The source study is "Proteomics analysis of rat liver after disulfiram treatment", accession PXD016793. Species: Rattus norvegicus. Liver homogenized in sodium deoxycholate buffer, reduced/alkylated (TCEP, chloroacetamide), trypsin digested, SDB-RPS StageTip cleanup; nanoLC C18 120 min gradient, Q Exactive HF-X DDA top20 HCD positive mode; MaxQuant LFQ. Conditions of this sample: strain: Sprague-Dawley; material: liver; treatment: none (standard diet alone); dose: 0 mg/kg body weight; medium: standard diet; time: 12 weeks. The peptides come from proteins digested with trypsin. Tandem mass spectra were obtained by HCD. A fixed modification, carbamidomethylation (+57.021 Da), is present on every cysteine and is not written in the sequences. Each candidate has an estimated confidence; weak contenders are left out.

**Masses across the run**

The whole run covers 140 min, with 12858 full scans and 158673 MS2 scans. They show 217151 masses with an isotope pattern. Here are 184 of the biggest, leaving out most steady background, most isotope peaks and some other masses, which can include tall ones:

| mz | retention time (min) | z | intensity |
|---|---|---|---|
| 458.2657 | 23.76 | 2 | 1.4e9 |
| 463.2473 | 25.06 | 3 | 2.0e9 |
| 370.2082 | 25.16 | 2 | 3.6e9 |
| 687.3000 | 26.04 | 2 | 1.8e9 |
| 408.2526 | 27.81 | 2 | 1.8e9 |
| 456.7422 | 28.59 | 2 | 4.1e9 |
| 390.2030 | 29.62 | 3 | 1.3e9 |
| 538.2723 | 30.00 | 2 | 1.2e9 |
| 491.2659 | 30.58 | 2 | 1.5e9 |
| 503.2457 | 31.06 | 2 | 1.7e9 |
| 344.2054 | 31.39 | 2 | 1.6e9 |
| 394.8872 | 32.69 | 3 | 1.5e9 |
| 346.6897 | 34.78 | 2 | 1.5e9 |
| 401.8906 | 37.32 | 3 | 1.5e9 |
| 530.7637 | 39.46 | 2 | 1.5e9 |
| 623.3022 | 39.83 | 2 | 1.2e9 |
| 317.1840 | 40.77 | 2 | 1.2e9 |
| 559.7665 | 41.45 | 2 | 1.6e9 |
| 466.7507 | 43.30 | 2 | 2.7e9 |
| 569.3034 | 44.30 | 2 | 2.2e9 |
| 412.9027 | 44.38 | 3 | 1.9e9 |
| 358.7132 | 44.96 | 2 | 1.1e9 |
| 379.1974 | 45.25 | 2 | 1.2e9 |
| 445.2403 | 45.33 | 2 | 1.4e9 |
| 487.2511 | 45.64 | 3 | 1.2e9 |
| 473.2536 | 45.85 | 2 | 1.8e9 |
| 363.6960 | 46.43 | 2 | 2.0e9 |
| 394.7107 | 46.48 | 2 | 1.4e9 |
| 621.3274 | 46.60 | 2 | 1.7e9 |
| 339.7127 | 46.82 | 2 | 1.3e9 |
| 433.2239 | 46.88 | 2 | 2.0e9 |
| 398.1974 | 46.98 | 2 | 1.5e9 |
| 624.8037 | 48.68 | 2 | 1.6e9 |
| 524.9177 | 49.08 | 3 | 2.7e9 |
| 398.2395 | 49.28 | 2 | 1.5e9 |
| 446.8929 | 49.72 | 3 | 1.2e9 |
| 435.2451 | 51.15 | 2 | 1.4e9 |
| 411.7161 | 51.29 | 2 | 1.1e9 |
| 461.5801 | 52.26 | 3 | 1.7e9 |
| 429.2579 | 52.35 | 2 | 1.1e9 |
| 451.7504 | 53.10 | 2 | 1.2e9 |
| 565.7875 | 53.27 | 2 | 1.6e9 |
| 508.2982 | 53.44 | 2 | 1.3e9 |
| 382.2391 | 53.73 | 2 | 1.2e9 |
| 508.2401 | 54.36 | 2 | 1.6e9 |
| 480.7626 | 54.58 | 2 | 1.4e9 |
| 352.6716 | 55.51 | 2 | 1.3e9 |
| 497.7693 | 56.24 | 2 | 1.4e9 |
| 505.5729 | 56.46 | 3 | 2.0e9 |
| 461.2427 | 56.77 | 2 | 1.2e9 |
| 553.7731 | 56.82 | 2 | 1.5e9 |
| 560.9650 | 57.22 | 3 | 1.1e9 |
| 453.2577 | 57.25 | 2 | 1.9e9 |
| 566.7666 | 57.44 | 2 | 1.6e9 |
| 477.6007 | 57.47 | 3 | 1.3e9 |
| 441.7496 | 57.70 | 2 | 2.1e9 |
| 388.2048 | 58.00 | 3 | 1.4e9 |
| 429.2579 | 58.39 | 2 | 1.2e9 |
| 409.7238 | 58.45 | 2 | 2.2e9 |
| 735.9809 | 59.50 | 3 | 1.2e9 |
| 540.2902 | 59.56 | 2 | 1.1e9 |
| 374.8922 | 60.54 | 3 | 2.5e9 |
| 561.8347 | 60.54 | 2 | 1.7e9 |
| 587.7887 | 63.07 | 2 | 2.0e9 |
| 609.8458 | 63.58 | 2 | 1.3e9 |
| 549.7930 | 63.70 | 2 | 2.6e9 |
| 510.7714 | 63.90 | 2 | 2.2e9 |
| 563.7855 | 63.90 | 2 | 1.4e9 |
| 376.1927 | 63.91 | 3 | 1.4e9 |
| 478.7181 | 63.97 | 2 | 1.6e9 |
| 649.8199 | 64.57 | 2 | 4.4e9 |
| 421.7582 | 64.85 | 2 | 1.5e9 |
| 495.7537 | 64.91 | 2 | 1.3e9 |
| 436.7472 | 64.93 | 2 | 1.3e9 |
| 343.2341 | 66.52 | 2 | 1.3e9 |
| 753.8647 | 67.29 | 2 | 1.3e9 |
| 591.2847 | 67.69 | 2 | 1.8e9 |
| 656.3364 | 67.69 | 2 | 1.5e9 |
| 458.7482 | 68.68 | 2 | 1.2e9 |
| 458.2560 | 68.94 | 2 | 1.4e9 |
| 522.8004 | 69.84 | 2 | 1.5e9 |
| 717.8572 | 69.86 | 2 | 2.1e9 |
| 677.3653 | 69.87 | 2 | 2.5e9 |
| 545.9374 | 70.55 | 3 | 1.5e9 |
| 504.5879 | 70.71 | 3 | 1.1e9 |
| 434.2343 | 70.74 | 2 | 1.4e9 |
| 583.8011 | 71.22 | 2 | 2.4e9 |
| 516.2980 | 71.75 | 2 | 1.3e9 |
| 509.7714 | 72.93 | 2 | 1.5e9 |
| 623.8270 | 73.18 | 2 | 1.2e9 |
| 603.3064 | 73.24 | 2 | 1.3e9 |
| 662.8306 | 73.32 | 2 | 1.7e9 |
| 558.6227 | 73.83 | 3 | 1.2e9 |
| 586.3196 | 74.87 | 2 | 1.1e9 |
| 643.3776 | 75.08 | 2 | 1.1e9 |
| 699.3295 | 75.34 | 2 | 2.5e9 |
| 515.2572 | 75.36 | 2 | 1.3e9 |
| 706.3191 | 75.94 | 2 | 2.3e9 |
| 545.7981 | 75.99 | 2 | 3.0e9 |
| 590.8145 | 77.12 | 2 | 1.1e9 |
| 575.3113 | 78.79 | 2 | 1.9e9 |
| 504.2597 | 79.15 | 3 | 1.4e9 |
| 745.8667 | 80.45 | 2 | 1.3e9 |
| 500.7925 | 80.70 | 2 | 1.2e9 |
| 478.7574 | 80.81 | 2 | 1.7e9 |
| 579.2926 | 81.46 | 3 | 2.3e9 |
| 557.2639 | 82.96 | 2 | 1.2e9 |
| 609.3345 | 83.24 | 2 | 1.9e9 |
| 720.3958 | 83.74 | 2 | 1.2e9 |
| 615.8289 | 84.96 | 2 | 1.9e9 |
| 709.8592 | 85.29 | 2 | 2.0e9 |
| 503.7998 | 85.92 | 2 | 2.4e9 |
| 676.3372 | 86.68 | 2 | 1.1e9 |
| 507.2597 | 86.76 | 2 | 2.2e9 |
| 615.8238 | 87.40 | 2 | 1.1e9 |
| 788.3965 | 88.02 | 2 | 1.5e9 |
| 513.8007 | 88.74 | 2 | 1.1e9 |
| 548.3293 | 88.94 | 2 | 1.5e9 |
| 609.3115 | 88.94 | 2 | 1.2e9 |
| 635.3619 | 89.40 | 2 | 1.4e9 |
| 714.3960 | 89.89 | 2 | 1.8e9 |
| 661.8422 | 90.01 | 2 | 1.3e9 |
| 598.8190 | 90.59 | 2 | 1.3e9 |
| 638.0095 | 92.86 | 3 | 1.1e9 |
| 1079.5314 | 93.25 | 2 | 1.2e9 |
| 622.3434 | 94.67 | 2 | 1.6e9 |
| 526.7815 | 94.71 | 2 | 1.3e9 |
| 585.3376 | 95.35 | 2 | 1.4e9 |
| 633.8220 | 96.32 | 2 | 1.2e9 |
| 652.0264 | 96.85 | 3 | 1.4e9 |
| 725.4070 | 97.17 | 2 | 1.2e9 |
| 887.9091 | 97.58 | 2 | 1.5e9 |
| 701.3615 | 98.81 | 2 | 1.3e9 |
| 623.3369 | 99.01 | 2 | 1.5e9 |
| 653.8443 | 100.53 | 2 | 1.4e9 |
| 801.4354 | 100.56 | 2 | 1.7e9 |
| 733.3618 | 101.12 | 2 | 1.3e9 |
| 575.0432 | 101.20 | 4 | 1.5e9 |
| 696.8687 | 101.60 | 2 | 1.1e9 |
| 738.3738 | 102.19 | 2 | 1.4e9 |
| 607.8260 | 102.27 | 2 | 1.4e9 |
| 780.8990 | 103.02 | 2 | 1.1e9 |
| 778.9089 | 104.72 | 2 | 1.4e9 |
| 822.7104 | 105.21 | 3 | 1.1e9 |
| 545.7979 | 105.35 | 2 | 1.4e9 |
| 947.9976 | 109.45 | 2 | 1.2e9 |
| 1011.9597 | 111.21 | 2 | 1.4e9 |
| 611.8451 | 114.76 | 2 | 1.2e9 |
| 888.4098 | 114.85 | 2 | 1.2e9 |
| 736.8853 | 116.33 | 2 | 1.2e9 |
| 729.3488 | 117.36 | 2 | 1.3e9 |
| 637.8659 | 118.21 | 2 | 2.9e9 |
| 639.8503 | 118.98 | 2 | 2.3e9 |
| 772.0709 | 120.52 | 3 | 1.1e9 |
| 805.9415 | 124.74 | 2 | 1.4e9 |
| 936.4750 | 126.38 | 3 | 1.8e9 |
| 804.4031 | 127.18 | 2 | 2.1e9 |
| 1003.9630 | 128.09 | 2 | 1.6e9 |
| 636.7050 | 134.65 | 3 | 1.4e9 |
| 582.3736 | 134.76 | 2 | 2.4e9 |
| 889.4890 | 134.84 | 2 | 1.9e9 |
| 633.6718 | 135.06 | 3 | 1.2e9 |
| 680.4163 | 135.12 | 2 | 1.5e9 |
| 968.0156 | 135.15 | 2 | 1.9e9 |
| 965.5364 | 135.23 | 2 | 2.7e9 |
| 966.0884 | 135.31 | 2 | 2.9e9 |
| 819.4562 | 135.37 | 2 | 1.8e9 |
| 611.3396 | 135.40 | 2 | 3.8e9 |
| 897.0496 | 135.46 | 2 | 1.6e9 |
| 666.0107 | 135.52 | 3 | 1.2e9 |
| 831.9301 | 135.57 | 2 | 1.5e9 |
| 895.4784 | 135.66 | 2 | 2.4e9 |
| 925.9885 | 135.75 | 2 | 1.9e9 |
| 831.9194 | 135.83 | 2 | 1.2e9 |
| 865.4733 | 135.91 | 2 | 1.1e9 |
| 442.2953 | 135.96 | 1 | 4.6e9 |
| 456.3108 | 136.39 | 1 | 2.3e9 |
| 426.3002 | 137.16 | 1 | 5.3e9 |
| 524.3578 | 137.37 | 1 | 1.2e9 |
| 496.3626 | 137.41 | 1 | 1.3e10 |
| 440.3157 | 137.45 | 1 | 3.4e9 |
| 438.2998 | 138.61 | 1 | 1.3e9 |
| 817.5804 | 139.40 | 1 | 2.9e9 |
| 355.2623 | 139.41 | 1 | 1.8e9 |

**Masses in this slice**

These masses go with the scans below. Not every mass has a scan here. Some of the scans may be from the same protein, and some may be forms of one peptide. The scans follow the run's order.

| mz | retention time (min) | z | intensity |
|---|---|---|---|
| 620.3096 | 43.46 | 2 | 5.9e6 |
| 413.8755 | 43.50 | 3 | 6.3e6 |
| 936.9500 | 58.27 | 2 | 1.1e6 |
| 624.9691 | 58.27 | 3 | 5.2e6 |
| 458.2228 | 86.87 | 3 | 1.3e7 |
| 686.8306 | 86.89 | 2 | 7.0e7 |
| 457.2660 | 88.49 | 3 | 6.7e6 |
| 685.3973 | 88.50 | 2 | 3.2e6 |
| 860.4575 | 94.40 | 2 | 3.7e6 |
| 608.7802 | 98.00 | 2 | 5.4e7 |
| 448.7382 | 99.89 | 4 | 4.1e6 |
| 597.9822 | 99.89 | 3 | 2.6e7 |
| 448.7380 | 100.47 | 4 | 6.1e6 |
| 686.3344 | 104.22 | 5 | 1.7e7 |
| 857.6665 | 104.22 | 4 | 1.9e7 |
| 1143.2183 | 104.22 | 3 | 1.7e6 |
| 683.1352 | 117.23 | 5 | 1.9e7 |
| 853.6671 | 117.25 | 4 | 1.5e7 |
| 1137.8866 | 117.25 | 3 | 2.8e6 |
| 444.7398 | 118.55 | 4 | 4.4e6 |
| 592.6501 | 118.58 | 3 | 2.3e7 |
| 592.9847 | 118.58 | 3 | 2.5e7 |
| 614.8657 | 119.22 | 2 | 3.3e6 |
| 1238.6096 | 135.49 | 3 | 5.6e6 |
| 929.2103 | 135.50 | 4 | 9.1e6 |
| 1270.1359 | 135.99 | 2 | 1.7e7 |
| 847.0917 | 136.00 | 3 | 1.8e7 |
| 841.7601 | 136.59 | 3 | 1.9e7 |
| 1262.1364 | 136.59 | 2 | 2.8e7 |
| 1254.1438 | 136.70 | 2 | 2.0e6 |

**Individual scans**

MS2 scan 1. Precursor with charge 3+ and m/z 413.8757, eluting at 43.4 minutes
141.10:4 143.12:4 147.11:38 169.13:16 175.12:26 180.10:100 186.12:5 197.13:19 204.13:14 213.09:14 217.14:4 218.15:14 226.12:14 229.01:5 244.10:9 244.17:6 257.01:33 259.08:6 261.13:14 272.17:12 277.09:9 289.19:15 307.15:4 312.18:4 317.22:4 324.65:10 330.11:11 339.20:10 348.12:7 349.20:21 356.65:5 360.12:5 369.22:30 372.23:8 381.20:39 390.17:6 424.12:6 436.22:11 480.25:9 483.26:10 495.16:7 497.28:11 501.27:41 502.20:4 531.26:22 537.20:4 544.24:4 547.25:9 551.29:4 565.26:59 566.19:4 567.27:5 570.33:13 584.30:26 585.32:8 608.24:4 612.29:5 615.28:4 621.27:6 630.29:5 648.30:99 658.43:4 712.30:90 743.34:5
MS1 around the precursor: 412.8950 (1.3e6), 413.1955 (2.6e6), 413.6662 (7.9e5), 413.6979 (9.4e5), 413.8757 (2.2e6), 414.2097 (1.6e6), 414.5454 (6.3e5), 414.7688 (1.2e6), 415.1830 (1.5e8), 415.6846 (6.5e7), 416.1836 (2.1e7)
Top hit: KTWDPDQPPR
P(correct): 90%
Fragment annotation:
ion	m/z
y(1)	175.12
y(2)	272.17
y(3)	369.22
y(4)	497.28
b(4)	531.26
b(6)	743.34
y(4)-17	480.25
y(9)-18(2+)	547.25

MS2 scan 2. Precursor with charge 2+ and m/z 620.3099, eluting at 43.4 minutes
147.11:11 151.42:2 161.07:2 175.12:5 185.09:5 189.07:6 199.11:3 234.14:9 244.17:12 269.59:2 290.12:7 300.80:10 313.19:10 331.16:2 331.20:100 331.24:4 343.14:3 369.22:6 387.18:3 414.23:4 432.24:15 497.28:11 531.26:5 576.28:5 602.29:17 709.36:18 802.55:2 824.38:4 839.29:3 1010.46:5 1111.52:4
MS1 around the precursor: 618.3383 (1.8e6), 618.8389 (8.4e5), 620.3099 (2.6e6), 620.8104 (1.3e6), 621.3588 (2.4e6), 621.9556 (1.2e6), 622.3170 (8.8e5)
The same neutral mass as scan 1, at another charge and at about the same time. The peaks in common include scan 1's b(4), y(1), y(3) and y(4).
Top hit: KTWDPDQPPR
P(correct): 99%
Fragment annotation:
ion	m/z
y(1)	175.12
y(3)	369.22
y(4)	497.28
y(6)	709.36
y(7)	824.38
y(9)	1111.52
b(4)	531.26

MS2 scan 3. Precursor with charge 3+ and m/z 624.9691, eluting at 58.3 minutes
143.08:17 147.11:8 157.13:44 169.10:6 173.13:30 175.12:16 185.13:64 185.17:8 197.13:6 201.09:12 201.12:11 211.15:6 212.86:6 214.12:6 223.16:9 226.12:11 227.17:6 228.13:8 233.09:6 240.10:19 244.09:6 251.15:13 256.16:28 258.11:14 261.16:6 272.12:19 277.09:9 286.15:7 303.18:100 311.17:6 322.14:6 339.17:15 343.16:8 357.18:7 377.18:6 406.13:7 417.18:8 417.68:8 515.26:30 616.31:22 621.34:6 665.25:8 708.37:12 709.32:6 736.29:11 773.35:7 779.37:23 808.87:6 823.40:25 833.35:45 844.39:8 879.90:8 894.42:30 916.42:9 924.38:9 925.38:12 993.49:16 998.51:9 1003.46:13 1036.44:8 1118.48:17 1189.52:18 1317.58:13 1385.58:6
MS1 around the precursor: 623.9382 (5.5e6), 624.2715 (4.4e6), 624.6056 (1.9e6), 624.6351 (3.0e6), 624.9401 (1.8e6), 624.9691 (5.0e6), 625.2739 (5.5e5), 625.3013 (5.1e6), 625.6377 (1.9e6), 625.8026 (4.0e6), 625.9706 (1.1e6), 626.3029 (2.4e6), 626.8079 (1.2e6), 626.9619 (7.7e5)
Top hit: IAAAEVQADSHYTPDQR picked at isotope +1
P(correct): 99%
Fragment annotation:
ion	m/z
y(1)	175.12
y(2)	303.18
y(4)	515.26
y(5)	616.31
y(6)	779.37
y(7)	916.42
y(8)	1003.46
y(9)	1118.48
y(10)	1189.52
y(11)	1317.58
y(13)(2+)	773.35
y(14)(2+)	808.87
y(15)(2+)	844.39
y(16)(2+)	879.90
b(2)	185.13
b(3)	256.16
y(2)-17	286.15
a(2)	157.13
internal-AA	143.08
internal-AE	201.09
internal-AAA	214.12
internal-VQ	228.13
internal-DQ	244.09
internal-AAE	272.12
internal-EVQ-18	339.17
internal-AAAE	343.16
internal-EVQ	357.18

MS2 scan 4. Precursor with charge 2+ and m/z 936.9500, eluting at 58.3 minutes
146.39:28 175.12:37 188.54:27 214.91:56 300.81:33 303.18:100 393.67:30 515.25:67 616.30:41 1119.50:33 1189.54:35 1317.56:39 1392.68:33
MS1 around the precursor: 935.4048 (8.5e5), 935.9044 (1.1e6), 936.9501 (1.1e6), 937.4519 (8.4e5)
Top hit: IAAAEVQADSHYTPDQR picked at isotope +1
P(correct): 90%
Fragment annotation:
ion	m/z
y(1)	175.12
y(2)	303.18
y(4)	515.25
y(5)	616.30

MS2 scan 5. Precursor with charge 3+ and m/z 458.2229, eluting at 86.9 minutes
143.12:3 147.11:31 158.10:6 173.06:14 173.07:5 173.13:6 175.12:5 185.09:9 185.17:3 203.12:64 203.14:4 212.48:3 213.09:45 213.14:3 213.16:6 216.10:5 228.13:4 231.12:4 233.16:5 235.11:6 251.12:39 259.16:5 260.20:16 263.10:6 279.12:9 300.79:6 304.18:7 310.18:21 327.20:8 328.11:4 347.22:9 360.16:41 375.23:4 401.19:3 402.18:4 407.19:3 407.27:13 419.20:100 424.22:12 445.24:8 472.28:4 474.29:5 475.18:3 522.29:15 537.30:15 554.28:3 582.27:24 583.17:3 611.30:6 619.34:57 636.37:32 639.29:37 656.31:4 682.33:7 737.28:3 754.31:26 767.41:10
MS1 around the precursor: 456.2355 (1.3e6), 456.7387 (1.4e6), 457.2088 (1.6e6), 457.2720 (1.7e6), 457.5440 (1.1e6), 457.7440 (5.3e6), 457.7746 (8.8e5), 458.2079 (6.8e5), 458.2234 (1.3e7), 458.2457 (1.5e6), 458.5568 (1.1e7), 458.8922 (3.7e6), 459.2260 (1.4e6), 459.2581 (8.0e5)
Top hit: RFDYGDPDFIK
P(correct): 99%
Fragment annotation:
ion	m/z
y(1)	147.11
y(2)	260.20
y(3)	407.27
y(4)	522.29
y(5)	619.34
y(5)(2+)	310.18
b(2)	304.18
b(3)	419.20
b(4)	582.27
b(5)	639.29
b(6)	754.31
b(3)-18	401.19
b(3)-17	402.18
b(8)-17(2+)	475.18
internal-GD	173.06
internal-DP-28	185.09
internal-DP	213.09
internal-FD-28	235.11
internal-FD	263.10
internal-DPD	328.11
internal-PDF	360.16
Another precursor seems to contribute: FMVLNYK (2+), giving b(2) 279.12, y(3) 424.22, y(4) 537.30, y(5) 636.37, y(6) 767.41

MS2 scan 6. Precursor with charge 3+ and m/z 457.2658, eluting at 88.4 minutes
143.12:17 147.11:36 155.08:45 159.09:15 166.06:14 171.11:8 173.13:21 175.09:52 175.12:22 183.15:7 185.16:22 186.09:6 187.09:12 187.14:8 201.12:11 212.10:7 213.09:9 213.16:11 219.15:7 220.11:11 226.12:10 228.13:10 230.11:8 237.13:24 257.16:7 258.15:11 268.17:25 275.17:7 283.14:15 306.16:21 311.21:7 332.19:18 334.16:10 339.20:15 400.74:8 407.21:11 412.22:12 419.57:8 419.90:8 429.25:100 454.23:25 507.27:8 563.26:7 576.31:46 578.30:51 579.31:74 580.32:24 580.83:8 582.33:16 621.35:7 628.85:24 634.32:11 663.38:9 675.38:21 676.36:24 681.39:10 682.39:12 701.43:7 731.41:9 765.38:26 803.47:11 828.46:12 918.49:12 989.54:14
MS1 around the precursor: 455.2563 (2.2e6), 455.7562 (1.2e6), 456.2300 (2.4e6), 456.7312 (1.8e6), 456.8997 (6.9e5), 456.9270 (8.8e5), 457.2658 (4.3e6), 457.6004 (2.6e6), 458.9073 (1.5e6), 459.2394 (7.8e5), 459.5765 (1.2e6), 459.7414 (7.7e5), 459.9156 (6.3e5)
Top hit: IPGLADKVFPGQK
P(correct): 99%
Fragment annotation:
ion	m/z
y(1)	147.11
y(2)	275.17
y(3)	332.19
y(4)	429.25
y(5)	576.31
y(6)	675.38
y(7)	803.47
y(8)	918.49
y(9)	989.54
y(11)(2+)	580.32
y(12)(2+)	628.85
y(12)(3+)	419.57
b(3)	268.17
y(2)-18	257.16
y(2)-17	258.15
y(4)-17	412.22
b(7)-18(2+)	339.20
a(2)	183.15
internal-PGQ	283.14
internal-PGLAD	454.23
y(12)(3+) 13C	419.90

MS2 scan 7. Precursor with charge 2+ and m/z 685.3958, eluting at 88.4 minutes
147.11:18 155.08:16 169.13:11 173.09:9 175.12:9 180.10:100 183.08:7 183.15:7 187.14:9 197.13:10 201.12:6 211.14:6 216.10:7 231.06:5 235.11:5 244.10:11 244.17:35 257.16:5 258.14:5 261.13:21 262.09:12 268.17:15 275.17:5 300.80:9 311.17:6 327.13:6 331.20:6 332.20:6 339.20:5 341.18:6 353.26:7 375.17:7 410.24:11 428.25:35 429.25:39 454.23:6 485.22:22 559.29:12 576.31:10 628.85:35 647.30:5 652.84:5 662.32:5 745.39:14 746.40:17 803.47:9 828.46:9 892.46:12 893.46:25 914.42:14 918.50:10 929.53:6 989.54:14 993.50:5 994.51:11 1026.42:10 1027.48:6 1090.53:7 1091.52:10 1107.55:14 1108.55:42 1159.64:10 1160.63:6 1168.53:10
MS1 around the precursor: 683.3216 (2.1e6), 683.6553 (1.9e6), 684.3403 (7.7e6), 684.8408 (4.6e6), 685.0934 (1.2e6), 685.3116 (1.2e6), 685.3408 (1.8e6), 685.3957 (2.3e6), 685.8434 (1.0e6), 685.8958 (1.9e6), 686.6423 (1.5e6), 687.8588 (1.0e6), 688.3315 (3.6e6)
Same neutral mass as scan 6, at another charge and at about the same time. Recurring here: scan 6's y(2), y(3), y(4), y(5), y(7), y(8), y(9) and y(12)(2+).
Top hit: IPGLADKVFPGQK
P(correct): 99%
Fragment annotation:
ion	m/z
y(1)	147.11
y(2)	275.17
y(3)	332.20
y(4)	429.25
y(5)	576.31
y(7)	803.47
y(8)	918.50
y(9)	989.54
y(11)	1159.64
y(12)(2+)	628.85
b(2)	211.14
b(3)	268.17
y(2)-18	257.16
y(2)-17	258.14
y(5)-17	559.29
b(7)-18(2+)	339.20
a(2)	183.15
internal-PGLAD	454.23
Another precursor seems to contribute: IM(+15.99)NTFSVMPSPK (2+), giving y(2) 244.17, b(2) 261.13, y(3) 331.20, b(3) 375.17, y(4) 428.25, y(7) 745.39, y(8) 892.46, y(9) 993.50, y(10) 1107.55

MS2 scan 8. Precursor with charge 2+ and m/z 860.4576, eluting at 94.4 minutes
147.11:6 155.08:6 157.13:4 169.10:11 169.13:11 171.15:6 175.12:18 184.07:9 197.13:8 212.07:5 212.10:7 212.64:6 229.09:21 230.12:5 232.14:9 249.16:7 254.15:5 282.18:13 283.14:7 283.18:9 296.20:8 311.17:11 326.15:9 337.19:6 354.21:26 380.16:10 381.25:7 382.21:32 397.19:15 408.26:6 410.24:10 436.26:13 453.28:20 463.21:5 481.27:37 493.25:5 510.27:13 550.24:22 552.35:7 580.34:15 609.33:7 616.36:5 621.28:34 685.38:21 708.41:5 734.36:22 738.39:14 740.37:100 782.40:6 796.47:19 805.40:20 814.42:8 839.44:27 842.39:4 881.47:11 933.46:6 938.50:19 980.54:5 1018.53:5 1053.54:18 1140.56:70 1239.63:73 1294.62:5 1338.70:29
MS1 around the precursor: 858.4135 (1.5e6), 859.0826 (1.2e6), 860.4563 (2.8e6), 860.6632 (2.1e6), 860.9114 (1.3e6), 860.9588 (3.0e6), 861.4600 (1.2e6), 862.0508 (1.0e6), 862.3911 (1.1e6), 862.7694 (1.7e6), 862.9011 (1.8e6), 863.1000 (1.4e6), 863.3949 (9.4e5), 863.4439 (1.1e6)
Top hit: AGGPVVVSDVVPGGPAEGR
P(correct): 99%
Fragment annotation:
ion	m/z
y(1)	175.12
y(2)	232.14
y(8)	740.37
y(9)	839.44
y(10)	938.50
y(11)	1053.54
y(12)	1140.56
y(13)	1239.63
y(14)	1338.70
b(4)	283.14
b(5)	382.21
b(6)	481.27
b(7)	580.34
b(9)	782.40
b(10)	881.47
b(11)	980.54
a(5)	354.21
a(6)	453.28
a(7)	552.35
internal-GP	155.08
internal-PA	169.10
internal-PV-28	169.13
internal-PV	197.13
internal-GGP	212.10
internal-GPV	254.15
internal-PVV	296.20
internal-GGPV	311.17
Another precursor seems to contribute: NNPAIVVVGNNGQINYDHQNDGATQALASCQR (4+), giving b(2) 229.09, b(3) 326.15, b(4) 397.19, y(3) 463.21, b(5) 510.27, y(4) 550.24, b(6) 609.33, y(5) 621.28, y(6) 734.36, y(7) 805.40

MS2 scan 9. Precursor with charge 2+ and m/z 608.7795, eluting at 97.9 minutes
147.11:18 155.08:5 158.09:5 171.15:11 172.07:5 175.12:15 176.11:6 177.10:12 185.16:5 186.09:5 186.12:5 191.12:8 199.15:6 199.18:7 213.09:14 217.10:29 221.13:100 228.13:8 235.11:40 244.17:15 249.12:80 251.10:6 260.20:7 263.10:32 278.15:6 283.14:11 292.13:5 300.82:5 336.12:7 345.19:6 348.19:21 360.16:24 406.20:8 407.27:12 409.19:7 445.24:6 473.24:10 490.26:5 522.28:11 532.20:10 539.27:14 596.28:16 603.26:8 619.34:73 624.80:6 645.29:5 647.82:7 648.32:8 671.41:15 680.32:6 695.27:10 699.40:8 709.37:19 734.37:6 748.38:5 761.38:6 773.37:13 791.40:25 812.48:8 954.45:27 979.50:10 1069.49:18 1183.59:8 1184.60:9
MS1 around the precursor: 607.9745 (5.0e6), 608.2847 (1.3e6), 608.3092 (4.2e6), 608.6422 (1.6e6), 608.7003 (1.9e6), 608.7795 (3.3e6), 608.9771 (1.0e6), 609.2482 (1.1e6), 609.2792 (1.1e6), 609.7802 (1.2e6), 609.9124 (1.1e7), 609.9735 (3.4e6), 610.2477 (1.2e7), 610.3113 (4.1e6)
Compared with scan 5, the neutral mass is about 156.10 Da lighter. Shared peaks include that scan's y(1), y(2), y(3) and y(5). Shifted by that mass: that scan's b(3) to 263.10 (b(2) here).
Top hit: FDYGDPDFIK
P(correct): 99%
Fragment annotation:
ion	m/z
y(1)	147.11
y(2)	260.20
y(3)	407.27
y(5)	619.34
y(6)	734.37
y(7)	791.40
y(8)	954.45
y(9)	1069.49
b(2)	263.10
b(6)	695.27
a(2)	235.11
internal-DYG	336.12
internal-PDF	360.16
internal-PDFI	473.24

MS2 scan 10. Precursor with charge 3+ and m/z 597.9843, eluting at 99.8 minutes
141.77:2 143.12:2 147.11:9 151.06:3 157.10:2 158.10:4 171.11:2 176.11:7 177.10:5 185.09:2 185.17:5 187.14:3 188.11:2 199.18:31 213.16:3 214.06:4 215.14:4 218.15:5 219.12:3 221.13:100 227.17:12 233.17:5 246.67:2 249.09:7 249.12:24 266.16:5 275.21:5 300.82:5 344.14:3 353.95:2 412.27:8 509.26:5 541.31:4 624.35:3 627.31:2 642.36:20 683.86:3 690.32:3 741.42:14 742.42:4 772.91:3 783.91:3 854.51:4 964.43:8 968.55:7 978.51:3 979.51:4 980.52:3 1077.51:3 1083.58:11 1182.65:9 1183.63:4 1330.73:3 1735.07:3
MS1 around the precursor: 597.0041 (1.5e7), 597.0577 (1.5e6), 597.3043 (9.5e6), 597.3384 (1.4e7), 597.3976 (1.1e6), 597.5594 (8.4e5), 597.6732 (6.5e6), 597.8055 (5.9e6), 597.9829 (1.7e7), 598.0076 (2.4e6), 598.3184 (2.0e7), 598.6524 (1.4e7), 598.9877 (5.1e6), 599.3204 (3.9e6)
Top hit: TFLTM(+15.99)VDNLVTEHKK
P(correct): 99%
Fragment annotation:
ion	m/z
y(1)	147.11
y(2)	275.21
y(3)	412.27
y(4)	541.31
y(5)	642.36
y(6)	741.42
y(7)	854.51
y(8)	968.55
y(9)	1083.58
y(10)	1182.65
b(2)	249.12
y(5)-18	624.35
a(2)	221.13
internal-LV-28	185.17
internal-LT-28	187.14
internal-LV	213.16
internal-LT	215.14
internal-TM(+15.99)	249.09
internal-HK	266.16

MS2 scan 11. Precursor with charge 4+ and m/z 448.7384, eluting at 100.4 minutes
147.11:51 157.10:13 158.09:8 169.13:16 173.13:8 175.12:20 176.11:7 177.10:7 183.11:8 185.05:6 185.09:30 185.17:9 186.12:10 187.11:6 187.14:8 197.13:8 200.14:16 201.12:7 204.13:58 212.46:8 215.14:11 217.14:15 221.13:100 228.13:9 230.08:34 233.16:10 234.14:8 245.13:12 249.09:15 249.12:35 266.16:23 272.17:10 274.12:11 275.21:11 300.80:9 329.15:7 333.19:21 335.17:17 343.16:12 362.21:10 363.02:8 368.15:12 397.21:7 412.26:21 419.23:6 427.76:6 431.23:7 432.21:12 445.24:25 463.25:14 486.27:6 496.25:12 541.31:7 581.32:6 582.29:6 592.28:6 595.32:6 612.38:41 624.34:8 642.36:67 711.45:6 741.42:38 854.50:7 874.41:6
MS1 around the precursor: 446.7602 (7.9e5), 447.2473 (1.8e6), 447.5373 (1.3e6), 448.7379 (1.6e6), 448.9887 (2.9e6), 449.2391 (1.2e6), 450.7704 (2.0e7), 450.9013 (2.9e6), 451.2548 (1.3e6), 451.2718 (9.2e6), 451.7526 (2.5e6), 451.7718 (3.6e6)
The same neutral mass as scan 10, in a different charge state. Shared peaks include scan 10's b(2), y(1), y(2), y(3), y(4), y(5), y(6) and y(7).
Top hit: TFLTM(+15.99)VDNLVTEHKK
P(correct): 99%
Fragment annotation:
ion	m/z
y(1)	147.11
y(2)	275.21
y(3)	412.26
y(4)	541.31
y(5)	642.36
y(6)	741.42
y(7)	854.50
y(7)(2+)	427.76
b(2)	249.12
b(3)	362.21
b(4)	463.25
y(5)-18	624.34
b(4)-18	445.24
b(5)-18	592.28
a(2)	221.13
internal-VDN	329.15
internal-DNL	343.16
internal-TEH	368.15
internal-TEHK	496.25

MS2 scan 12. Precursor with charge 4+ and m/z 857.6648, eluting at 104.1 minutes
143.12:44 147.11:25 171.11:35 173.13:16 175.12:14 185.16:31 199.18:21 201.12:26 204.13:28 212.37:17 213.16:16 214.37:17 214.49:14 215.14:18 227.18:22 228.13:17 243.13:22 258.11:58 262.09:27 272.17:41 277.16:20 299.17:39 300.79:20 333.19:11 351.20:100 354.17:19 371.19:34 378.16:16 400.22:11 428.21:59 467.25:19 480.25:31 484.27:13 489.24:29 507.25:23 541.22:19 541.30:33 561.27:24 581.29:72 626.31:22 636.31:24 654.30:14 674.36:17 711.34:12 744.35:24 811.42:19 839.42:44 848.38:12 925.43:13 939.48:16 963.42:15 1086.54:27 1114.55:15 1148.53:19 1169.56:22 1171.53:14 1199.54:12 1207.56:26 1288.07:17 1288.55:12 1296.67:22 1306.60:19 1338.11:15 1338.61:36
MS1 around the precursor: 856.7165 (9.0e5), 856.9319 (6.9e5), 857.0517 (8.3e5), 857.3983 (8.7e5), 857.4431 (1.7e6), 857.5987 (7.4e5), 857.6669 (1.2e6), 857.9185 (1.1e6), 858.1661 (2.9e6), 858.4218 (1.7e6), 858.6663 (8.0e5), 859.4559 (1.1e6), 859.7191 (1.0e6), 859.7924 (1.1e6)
Top hit: AVQELLVTCGEDTADRPEM(+15.99)PIFQHIGYGHK
P(correct): 99%
Fragment annotation:
ion	m/z
y(1)	147.11
y(5)	561.27
y(6)	674.36
y(7)	811.42
y(8)	939.48
y(9)	1086.54
y(11)	1296.67
y(19)(2+)	1114.55
y(21)(2+)	1207.56
y(23)(2+)	1338.11
y(24)(3+)	925.43
b(2)	171.11
b(3)	299.17
b(4)	428.21
b(5)	541.30
b(21)(2+)	1171.53
a(2)	143.12
a(4)	400.22
internal-QEL	371.19
internal-QELL	484.27
y(23)(2+) 13C	1338.61

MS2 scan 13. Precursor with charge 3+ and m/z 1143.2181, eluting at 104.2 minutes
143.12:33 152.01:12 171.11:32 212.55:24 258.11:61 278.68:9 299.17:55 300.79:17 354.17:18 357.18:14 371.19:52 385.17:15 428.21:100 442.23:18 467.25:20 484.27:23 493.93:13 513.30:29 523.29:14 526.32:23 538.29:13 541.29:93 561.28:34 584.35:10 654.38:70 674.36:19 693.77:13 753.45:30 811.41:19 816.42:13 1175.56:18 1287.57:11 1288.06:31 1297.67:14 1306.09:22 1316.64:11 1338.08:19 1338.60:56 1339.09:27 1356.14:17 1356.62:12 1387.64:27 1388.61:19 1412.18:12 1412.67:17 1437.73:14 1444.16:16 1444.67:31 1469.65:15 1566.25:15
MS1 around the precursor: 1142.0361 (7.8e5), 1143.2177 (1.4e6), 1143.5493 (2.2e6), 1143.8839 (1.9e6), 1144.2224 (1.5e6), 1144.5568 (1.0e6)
The same neutral mass as scan 12, at another charge and at about the same time. The peaks in common include scan 12's b(2), b(3), b(4), b(5), y(5), y(6), y(7) and y(23)(2+).
Top hit: AVQELLVTCGEDTADRPEM(+15.99)PIFQHIGYGHK
P(correct): 90%
Fragment annotation:
ion	m/z
y(5)	561.28
y(6)	674.36
y(7)	811.41
y(22)(2+)	1287.57
y(23)(2+)	1338.08
y(24)(2+)	1387.64
y(25)(2+)	1444.16
b(2)	171.11
b(3)	299.17
b(4)	428.21
b(5)	541.29
b(6)	654.38
b(7)	753.45
y(23)-64(2+)	1306.09
b(5)-18	523.29
a(2)	143.12
a(5)	513.30
internal-QE	258.11
internal-VQE	357.18
internal-QEL	371.19
internal-QELL	484.27

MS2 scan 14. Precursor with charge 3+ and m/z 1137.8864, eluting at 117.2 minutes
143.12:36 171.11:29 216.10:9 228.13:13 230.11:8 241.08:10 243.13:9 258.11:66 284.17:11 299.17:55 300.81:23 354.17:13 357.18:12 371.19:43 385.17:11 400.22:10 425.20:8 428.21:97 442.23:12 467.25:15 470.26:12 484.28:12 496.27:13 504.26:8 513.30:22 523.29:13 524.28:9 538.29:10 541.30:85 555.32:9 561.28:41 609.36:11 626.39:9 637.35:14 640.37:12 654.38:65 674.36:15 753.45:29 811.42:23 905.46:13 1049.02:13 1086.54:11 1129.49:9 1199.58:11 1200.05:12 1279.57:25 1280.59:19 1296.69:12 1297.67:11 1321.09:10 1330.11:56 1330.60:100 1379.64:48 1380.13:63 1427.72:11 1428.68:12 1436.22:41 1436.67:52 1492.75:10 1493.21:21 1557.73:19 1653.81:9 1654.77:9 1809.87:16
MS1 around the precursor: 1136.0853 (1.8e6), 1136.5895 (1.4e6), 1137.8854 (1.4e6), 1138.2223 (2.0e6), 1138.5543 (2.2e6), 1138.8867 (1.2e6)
Against scan 12, the neutral mass is about 15.99 Da lighter. Recurring here: scan 12's b(3), b(4), b(5), y(5), y(6), y(7), y(9) and y(11). Moved by the same mass, divided by the ion's charge: scan 12's y(21)(2+) to 1199.58, y(23)(2+) to 1330.11.
Top hit: AVQELLVTCGEDTADRPEMPIFQHIGYGHK
P(correct): 99%
Fragment annotation:
ion	m/z
y(2)	284.17
y(4)	504.26
y(5)	561.28
y(6)	674.36
y(7)	811.42
y(9)	1086.54
y(11)	1296.69
y(12)	1427.72
y(14)	1653.81
y(15)(2+)	905.46
y(18)(2+)	1049.02
y(21)(2+)	1199.58
y(22)(2+)	1279.57
y(23)(2+)	1330.11
y(24)(2+)	1379.64
y(26)(2+)	1492.75
b(2)	171.11
b(3)	299.17
b(4)	428.21
b(5)	541.30
b(6)	654.38
b(7)	753.45
y(23)-18(2+)	1321.09
b(5)-18	523.29
b(5)-17	524.28
b(6)-17	637.35
a(2)	143.12
a(4)	400.22
a(5)	513.30
a(6)	626.39
internal-VQ	228.13
internal-QE-28	230.11
internal-EL	243.13
internal-QE	258.11
internal-VQE	357.18
internal-QEL	371.19
internal-VQEL	470.26
internal-QELL	484.28
y(23)(2+) 13C	1330.60

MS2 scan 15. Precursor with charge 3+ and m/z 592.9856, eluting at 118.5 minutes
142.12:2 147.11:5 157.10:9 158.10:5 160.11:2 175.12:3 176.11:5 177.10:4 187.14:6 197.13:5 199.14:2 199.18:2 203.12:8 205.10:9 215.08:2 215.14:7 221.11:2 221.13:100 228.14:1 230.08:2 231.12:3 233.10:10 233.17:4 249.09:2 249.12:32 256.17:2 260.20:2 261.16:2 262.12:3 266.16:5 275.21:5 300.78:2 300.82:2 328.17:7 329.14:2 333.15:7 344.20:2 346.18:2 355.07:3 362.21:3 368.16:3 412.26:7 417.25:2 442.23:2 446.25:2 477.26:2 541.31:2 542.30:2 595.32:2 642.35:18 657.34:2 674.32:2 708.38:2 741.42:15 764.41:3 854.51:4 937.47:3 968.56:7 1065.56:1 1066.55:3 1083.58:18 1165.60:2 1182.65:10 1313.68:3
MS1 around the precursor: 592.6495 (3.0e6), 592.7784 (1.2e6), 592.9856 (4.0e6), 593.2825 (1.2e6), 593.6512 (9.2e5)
Top hit: TFLTMVDNLVTEHKK picked at isotope +1
P(correct): 99%
Fragment annotation:
ion	m/z
y(1)	147.11
y(2)	275.21
y(3)	412.26
y(4)	541.31
y(5)	642.35
y(6)	741.42
y(7)	854.51
y(8)	968.56
y(9)	1083.58
y(9)(2+)	542.30
y(10)	1182.65
y(11)	1313.68
y(11)(2+)	657.34
y(13)(2+)	764.41
b(2)	249.12
b(3)	362.21
y(9)-18	1065.56
y(9)-17	1066.55
y(10)-17	1165.60
b(2)-18	231.12
b(3)-18	344.20
a(2)	221.13
internal-LT-28	187.14
internal-LT-18	197.13
internal-TM-28	205.10
internal-TM-18	215.08
internal-LT	215.14
internal-NL	228.14
internal-DN	230.08
internal-TM	233.10
internal-FL-28	233.17
internal-FL	261.16
internal-HK	266.16
internal-VDN	329.14
internal-TEH	368.16
internal-VDNL	442.23

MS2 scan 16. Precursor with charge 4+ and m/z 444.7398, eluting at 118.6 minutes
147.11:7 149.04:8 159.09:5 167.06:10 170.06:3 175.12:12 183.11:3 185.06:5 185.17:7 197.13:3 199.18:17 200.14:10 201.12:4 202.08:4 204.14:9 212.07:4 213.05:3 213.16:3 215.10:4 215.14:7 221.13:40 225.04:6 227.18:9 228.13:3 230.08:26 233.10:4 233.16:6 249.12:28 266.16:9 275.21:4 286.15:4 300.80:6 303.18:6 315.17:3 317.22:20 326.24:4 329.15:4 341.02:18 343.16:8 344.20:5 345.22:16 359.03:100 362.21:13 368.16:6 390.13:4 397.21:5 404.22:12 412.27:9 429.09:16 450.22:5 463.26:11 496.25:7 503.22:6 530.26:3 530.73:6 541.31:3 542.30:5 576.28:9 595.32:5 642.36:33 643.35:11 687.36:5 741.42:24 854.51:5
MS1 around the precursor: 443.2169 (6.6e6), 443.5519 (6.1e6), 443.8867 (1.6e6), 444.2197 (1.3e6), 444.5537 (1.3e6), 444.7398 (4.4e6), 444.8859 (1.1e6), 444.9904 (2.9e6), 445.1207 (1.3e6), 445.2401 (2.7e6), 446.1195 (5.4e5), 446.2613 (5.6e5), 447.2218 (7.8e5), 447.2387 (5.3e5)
Compared with scan 11, this peptide measures about 15.99 Da lighter. Recurring here: scan 11's b(4), y(1), y(2), y(3), y(4), y(5), y(6) and y(7).
Top hit: TFLTMVDNLVTEHKK
P(correct): 99%
Fragment annotation:
ion	m/z
y(1)	147.11
y(2)	275.21
y(3)	412.27
y(4)	541.31
y(5)	642.36
y(6)	741.42
y(7)	854.51
y(9)(2+)	542.30
b(2)	249.12
b(3)	362.21
b(4)	463.26
b(3)-18	344.20
b(5)-18	576.28
a(2)	221.13
internal-VDN	329.15
internal-DNL	343.16
internal-TEH	368.16
internal-TEHK	496.25

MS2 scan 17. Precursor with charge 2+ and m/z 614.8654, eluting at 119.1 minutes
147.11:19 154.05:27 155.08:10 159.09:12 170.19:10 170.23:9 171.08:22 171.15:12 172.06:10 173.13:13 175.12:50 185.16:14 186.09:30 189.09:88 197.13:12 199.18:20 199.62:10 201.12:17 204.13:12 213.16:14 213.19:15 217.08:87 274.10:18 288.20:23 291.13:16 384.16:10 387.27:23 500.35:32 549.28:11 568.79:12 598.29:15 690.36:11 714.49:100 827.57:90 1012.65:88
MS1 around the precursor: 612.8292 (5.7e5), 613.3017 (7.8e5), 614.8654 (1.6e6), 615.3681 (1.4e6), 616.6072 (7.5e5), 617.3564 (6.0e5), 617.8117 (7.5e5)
Top hit: SEGQLTLLVLR
P(correct): 99%
Fragment annotation:
ion	m/z
y(1)	175.12
y(2)	288.20
y(3)	387.27
y(4)	500.35
y(6)	714.49
y(7)	827.57
y(9)	1012.65
b(2)	217.08
b(3)	274.10
b(4)-18	384.16
b(6)-18	598.29
a(2)	189.09
internal-GQ	186.09

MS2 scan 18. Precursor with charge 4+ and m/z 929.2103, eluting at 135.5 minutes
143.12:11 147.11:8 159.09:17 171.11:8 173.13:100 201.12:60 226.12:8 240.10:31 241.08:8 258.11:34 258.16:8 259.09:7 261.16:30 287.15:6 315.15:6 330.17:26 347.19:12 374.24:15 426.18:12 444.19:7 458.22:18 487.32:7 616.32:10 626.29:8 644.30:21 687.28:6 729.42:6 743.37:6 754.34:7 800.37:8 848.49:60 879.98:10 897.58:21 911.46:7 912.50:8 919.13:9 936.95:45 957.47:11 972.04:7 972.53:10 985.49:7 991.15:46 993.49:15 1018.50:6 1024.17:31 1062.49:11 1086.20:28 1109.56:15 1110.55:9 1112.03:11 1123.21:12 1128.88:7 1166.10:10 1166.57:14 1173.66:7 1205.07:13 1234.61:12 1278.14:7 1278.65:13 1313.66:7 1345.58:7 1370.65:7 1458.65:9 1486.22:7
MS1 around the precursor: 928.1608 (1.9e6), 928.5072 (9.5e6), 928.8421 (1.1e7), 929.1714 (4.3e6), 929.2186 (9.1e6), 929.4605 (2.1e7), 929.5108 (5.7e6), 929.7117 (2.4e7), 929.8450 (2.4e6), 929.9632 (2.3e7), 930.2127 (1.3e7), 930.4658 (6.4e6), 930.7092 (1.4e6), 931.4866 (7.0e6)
Top hit: SLEQWVTDEASHLCDALTAEAGRPLDPYTLLNK
P(correct): 99%
Fragment annotation:
ion	m/z
y(1)	147.11
y(2)	261.16
y(3)	374.24
y(4)	487.32
y(7)	848.49
y(10)	1173.66
y(16)(2+)	879.98
y(18)(2+)	972.04
y(20)(2+)	1109.56
y(21)(2+)	1166.10
y(22)(2+)	1234.61
y(23)(2+)	1278.14
y(24)(2+)	1313.66
y(25)(3+)	919.13
y(26)(3+)	957.47
y(27)(2+)	1486.22
y(27)(3+)	991.15
y(28)(3+)	1024.17
y(29)(3+)	1086.20
y(30)(3+)	1128.88
b(2)	201.12
b(3)	330.17
b(4)	458.22
b(5)	644.30
b(6)	743.37
b(5)-18	626.29
a(2)	173.13
internal-EQ-18	240.10
internal-EQ	258.11
internal-QW-28	287.15
internal-QW	315.15
internal-EQW-18	426.18
internal-EQW	444.19
immonium W	159.09
y(23)(2+) 13C	1278.65

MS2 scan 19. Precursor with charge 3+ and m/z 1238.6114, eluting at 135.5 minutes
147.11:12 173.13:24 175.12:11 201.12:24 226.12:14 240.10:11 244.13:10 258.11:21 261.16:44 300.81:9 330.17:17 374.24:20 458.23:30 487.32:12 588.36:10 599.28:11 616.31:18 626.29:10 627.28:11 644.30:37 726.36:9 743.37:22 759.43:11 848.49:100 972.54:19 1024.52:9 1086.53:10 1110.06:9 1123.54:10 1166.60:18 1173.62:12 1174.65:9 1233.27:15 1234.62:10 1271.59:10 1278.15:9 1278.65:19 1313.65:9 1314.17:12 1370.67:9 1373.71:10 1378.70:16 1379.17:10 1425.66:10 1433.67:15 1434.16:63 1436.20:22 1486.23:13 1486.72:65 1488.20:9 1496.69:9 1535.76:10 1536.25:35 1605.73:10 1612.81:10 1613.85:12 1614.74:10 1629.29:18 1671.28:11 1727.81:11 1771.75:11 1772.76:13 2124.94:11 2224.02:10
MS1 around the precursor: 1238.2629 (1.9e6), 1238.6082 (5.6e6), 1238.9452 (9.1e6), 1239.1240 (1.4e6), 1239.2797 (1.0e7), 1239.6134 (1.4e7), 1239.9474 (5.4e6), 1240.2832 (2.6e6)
Same neutral mass as scan 18, at another charge and at about the same time. Shared peaks include scan 18's y(2), y(3), y(4), y(7), y(22)(2+), y(23)(2+), y(24)(2+) and y(27)(2+).
Top hit: SLEQWVTDEASHLCDALTAEAGRPLDPYTLLNK
P(correct): 99%
Fragment annotation:
ion	m/z
y(1)	147.11
y(2)	261.16
y(3)	374.24
y(4)	487.32
y(5)	588.36
y(7)	848.49
y(22)(2+)	1234.62
y(23)(2+)	1278.15
y(24)(2+)	1313.65
y(27)(2+)	1486.23
y(28)(2+)	1535.76
b(2)	201.12
b(3)	330.17
b(4)	458.23
b(5)	644.30
b(6)	743.37
b(13)	1496.69
b(15)	1771.75
b(26)(2+)	1433.67
y(2)-17	244.13
b(5)-18	626.29
b(5)-17	627.28
b(6)-17	726.36
b(29)-17(2+)	1605.73
a(2)	173.13
a(5)	616.31
internal-EQ-18	240.10
internal-EQ	258.11
y(23)(2+) 13C	1278.65
y(28)(2+) 13C	1536.25
b(15) 13C	1772.76

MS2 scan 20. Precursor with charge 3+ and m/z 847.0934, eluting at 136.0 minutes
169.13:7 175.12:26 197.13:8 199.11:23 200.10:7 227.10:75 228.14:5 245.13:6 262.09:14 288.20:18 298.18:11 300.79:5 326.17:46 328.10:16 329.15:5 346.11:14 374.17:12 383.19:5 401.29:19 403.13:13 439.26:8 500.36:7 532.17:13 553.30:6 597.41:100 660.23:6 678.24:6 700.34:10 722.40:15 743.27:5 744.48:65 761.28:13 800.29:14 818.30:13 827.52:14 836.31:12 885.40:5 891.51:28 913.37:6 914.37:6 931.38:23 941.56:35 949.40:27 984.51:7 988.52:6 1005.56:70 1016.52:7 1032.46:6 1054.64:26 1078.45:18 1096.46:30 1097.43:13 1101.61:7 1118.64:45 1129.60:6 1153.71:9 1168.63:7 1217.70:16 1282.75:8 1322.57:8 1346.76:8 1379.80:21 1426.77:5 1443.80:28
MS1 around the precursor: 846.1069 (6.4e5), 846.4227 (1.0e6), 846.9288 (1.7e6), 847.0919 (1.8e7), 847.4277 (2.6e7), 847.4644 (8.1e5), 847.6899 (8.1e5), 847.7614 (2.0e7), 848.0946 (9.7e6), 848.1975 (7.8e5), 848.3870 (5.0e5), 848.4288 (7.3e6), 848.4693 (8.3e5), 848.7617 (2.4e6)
Top hit: ESM(+15.99)GEQTGLFPEVLNM(+15.99)FPVLLR
P(correct): 99%
Fragment annotation:
ion	m/z
y(1)	175.12
y(2)	288.20
y(3)	401.29
y(4)	500.36
y(5)	597.41
y(6)	744.48
y(7)	891.51
y(8)	1005.56
y(9)	1118.64
y(10)	1217.70
y(11)	1346.76
y(12)	1443.80
y(12)(2+)	722.40
b(6)	678.24
b(8)	836.31
b(9)	949.40
b(10)	1096.46
b(12)	1322.57
y(7)-64	827.52
y(8)-64	941.56
y(8)-17	988.52
y(9)-64	1054.64
y(9)-17	1101.61
y(10)-64	1153.71
y(11)-64	1282.75
y(12)-64	1379.80
y(12)-17	1426.77
b(3)-18	346.11
b(4)-18	403.13
b(5)-18	532.17
b(6)-18	660.23
b(7)-18	761.28
b(8)-18	818.30
b(9)-64	885.40
b(9)-18	931.38
b(10)-64	1032.46
b(10)-18	1078.45
internal-PV-28	169.13
internal-PV	197.13
internal-PE-28	199.11
internal-PE	227.10
internal-LN	228.14
internal-FP	245.13
internal-NM(+15.99)	262.09
internal-PEV	326.17
internal-FPE	374.17
internal-PEVL	439.26
internal-PEVLN	553.30
internal-PEVLNM(+15.99)	700.34

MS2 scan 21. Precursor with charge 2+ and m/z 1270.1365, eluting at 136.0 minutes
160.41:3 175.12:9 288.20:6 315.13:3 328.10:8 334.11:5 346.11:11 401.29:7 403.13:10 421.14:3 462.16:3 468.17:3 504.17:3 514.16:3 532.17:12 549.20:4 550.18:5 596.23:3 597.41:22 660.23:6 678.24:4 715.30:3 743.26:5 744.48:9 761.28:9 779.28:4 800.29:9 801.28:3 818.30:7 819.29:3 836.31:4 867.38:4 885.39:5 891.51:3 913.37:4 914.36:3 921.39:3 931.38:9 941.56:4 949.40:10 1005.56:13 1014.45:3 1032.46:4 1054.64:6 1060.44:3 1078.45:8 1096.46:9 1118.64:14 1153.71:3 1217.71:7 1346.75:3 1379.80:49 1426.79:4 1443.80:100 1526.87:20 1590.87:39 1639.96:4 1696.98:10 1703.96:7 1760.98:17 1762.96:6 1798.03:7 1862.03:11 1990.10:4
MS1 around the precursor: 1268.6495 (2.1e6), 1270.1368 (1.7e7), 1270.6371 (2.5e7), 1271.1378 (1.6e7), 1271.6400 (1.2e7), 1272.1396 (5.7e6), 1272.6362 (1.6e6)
Same neutral mass as scan 20, at another charge and at about the same time. The peaks in common include scan 20's y(5), y(6), y(7), y(8), y(9), y(10), y(11) and y(12).
Top hit: ESM(+15.99)GEQTGLFPEVLNM(+15.99)FPVLLR
P(correct): 99%
Fragment annotation:
ion	m/z
y(1)	175.12
y(2)	288.20
y(3)	401.29
y(5)	597.41
y(6)	744.48
y(7)	891.51
y(8)	1005.56
y(9)	1118.64
y(10)	1217.71
y(11)	1346.75
y(12)	1443.80
y(13)	1590.87
y(14)	1703.96
y(15)	1760.98
y(16)	1862.03
y(17)	1990.10
b(4)	421.14
b(5)	550.18
b(6)	678.24
b(7)	779.28
b(8)	836.31
b(9)	949.40
b(10)	1096.46
y(8)-64	941.56
y(9)-64	1054.64
y(10)-64	1153.71
y(12)-64	1379.80
y(12)-17	1426.79
y(13)-64	1526.87
y(14)-64	1639.96
y(15)-64	1696.98
y(16)-64	1798.03
b(3)-18	346.11
b(4)-18	403.13
b(5)-18	532.17
b(6)-18	660.23
b(7)-18	761.28
b(8)-18	818.30
b(8)-17	819.29
b(9)-64	885.39
b(9)-18	931.38
b(10)-64	1032.46
b(10)-18	1078.45
internal-GEQ	315.13
internal-M(+15.99)GE	334.11
internal-M(+15.99)GEQ	462.16

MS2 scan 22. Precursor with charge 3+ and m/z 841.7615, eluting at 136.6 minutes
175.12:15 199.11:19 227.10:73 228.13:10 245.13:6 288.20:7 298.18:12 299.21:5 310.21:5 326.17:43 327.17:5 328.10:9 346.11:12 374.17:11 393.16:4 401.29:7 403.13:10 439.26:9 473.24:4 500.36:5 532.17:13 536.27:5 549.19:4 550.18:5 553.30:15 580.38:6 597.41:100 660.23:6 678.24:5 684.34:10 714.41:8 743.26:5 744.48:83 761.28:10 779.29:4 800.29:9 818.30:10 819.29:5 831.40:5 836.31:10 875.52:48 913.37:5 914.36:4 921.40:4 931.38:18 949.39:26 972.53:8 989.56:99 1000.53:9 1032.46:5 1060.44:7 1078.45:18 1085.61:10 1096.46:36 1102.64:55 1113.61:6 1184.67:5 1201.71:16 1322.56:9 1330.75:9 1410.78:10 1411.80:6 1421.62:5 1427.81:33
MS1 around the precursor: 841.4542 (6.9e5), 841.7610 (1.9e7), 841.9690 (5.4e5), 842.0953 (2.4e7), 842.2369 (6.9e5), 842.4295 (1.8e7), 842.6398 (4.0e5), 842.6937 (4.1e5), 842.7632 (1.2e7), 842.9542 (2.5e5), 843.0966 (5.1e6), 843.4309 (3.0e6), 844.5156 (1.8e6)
Compared with scan 20, the neutral mass is about 16.00 Da lighter. The peaks in common include that scan's b(10), b(12), y(1), y(2), y(3), y(4), y(5) and y(6). Moved by the same mass: scan 20's y(7) to 875.52, y(8) to 989.56, y(9) to 1102.64, y(10) to 1201.71, y(11) to 1330.75.
Top hit: ESM(+15.99)GEQTGLFPEVLNMFPVLLR
P(correct): 99%
Fragment annotation:
ion	m/z
y(1)	175.12
y(2)	288.20
y(3)	401.29
y(4)	500.36
y(5)	597.41
y(5)(2+)	299.21
y(6)	744.48
y(7)	875.52
y(8)	989.56
y(9)	1102.64
y(10)	1201.71
y(11)	1330.75
y(12)	1427.81
y(12)(2+)	714.41
b(5)	550.18
b(6)	678.24
b(7)	779.29
b(8)	836.31
b(9)	949.39
b(10)	1096.46
b(12)	1322.56
b(13)	1421.62
y(5)-17	580.38
y(8)-17	972.53
y(9)-17	1085.61
y(12)-17	1410.78
b(3)-18	346.11
b(4)-18	403.13
b(5)-18	532.17
b(6)-18	660.23
b(7)-18	761.28
b(8)-18	818.30
b(9)-18	931.38
b(10)-64	1032.46
b(10)-18	1078.45
a(9)	921.40
internal-PE-28	199.11
internal-PE	227.10
internal-LN	228.13
internal-FP	245.13
internal-PVL	310.21
internal-PEV	326.17
internal-FPE	374.17
internal-NMF	393.16
internal-PEVL	439.26
internal-PEVLN	553.30
internal-PEVLNM	684.34

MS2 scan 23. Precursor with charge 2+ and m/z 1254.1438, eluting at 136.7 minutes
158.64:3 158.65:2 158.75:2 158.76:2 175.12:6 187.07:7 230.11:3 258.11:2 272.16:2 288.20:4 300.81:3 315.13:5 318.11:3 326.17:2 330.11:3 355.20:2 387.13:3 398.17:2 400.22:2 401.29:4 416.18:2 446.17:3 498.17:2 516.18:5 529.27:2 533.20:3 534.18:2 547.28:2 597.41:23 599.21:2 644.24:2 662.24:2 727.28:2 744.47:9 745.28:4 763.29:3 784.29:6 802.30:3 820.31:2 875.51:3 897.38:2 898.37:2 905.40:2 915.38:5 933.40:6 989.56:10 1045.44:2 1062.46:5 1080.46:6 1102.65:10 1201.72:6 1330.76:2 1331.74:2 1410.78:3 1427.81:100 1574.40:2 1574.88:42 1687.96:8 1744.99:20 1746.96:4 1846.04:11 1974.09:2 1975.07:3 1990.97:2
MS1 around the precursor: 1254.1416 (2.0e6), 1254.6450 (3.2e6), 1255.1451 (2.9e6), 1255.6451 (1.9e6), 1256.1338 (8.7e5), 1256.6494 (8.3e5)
Relative to scan 22, this peptide measures about 15.99 Da lighter. Shared peaks include scan 22's y(5), y(6), y(7), y(8), y(9), y(10), y(11) and y(12). Moved by the same mass: that scan's b(5) to 534.18, b(6) to 662.24, b(7) to 763.29, b(8) to 820.31, b(9) to 933.40.
Top hit: ESMGEQTGLFPEVLNMFPVLLR
P(correct): 99%
Fragment annotation:
ion	m/z
y(1)	175.12
y(2)	288.20
y(3)	401.29
y(5)	597.41
y(6)	744.47
y(7)	875.51
y(8)	989.56
y(9)	1102.65
y(10)	1201.72
y(11)	1330.76
y(12)	1427.81
y(13)	1574.88
y(14)	1687.96
y(15)	1744.99
y(16)	1846.04
y(17)	1974.09
b(5)	534.18
b(6)	662.24
b(7)	763.29
b(8)	820.31
b(9)	933.40
b(10)	1080.46
y(12)-17	1410.78
b(3)-18	330.11
b(4)-18	387.13
b(5)-18	516.18
b(6)-18	644.24
b(7)-18	745.28
b(8)-18	802.30
b(9)-18	915.38
b(10)-18	1062.46
a(9)	905.40
internal-GE	187.07
internal-QT	230.11
internal-TGL	272.16
internal-GEQ	315.13
internal-MGE	318.11
internal-PEV	326.17
internal-QTGL	400.22
internal-GEQT	416.18
internal-MGEQ	446.17

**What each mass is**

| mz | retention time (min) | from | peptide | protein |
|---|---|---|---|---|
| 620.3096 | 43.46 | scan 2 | KTWDPDQPPR | Cyp2d3 |
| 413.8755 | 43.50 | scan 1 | KTWDPDQPPR | Cyp2d3 |
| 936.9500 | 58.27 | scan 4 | IAAAEVQADSHYTPDQR picked at isotope +1 | Tjp3 |
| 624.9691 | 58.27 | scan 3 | IAAAEVQADSHYTPDQR picked at isotope +1 | Tjp3 |
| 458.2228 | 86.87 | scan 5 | RFDYGDPDFIK | Cyp2d3 |
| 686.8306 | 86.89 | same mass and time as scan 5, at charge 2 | RFDYGDPDFIK | Cyp2d3 |
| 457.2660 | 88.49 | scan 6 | IPGLADKVFPGQK | Cyp2d3 |
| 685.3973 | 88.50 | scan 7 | IPGLADKVFPGQK | Cyp2d3 |
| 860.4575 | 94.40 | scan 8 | AGGPVVVSDVVPGGPAEGR | Tjp3 |
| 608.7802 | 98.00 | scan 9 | FDYGDPDFIK | Cyp2d3 |
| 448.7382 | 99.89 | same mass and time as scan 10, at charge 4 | TFLTM(+15.99)VDNLVTEHKK | Cyp2d3 |
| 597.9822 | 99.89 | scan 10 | TFLTM(+15.99)VDNLVTEHKK | Cyp2d3 |
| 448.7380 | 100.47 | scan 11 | TFLTM(+15.99)VDNLVTEHKK | Cyp2d3 |
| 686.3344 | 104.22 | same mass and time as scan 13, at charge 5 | AVQELLVTCGEDTADRPEM(+15.99)PIFQHIGYGHK | Cyp2d3 |
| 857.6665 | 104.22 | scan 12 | AVQELLVTCGEDTADRPEM(+15.99)PIFQHIGYGHK | Cyp2d3 |
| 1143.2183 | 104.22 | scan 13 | AVQELLVTCGEDTADRPEM(+15.99)PIFQHIGYGHK | Cyp2d3 |
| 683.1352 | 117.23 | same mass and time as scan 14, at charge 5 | AVQELLVTCGEDTADRPEMPIFQHIGYGHK | Cyp2d3 |
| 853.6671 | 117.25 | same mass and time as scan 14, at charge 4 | AVQELLVTCGEDTADRPEMPIFQHIGYGHK | Cyp2d3 |
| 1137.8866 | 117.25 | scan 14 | AVQELLVTCGEDTADRPEMPIFQHIGYGHK | Cyp2d3 |
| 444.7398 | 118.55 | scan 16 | TFLTMVDNLVTEHKK | Cyp2d3 |
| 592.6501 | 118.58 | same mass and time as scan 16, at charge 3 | TFLTMVDNLVTEHKK | Cyp2d3 |
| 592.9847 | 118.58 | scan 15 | TFLTMVDNLVTEHKK picked at isotope +1 | Cyp2d3 |
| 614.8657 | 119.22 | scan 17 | SEGQLTLLVLR | Tjp3 |
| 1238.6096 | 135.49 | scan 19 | SLEQWVTDEASHLCDALTAEAGRPLDPYTLLNK | Cyp2d3 |
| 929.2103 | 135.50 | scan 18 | SLEQWVTDEASHLCDALTAEAGRPLDPYTLLNK | Cyp2d3 |
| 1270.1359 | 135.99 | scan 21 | ESM(+15.99)GEQTGLFPEVLNM(+15.99)FPVLLR | Cyp2d3 |
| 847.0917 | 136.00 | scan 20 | ESM(+15.99)GEQTGLFPEVLNM(+15.99)FPVLLR | Cyp2d3 |
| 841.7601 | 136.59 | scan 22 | ESM(+15.99)GEQTGLFPEVLNMFPVLLR | Cyp2d3 |
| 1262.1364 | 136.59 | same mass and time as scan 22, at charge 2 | ESM(+15.99)GEQTGLFPEVLNMFPVLLR | Cyp2d3 |
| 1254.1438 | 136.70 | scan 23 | ESMGEQTGLFPEVLNMFPVLLR | Cyp2d3 |

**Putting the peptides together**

- Scans 1, 2, 5, 6, 7, 9, 10, 11, 12, 13, 14, 15, 16, 18, 19, 20, 21, 22 and 23: 8 peptides of Cytochrome P450 2D3 (Cyp2d3, P12938). These scans cover residues 89-118, 151-183, 197-207 and 214-272 of its 500 residues.
- Scans 3, 4, 8 and 17: 3 peptides of Tight junction protein 3 (Tjp3, D3Z8G7). These scans cover residues 42-60, 261-271 and 856-872 of its 911 residues.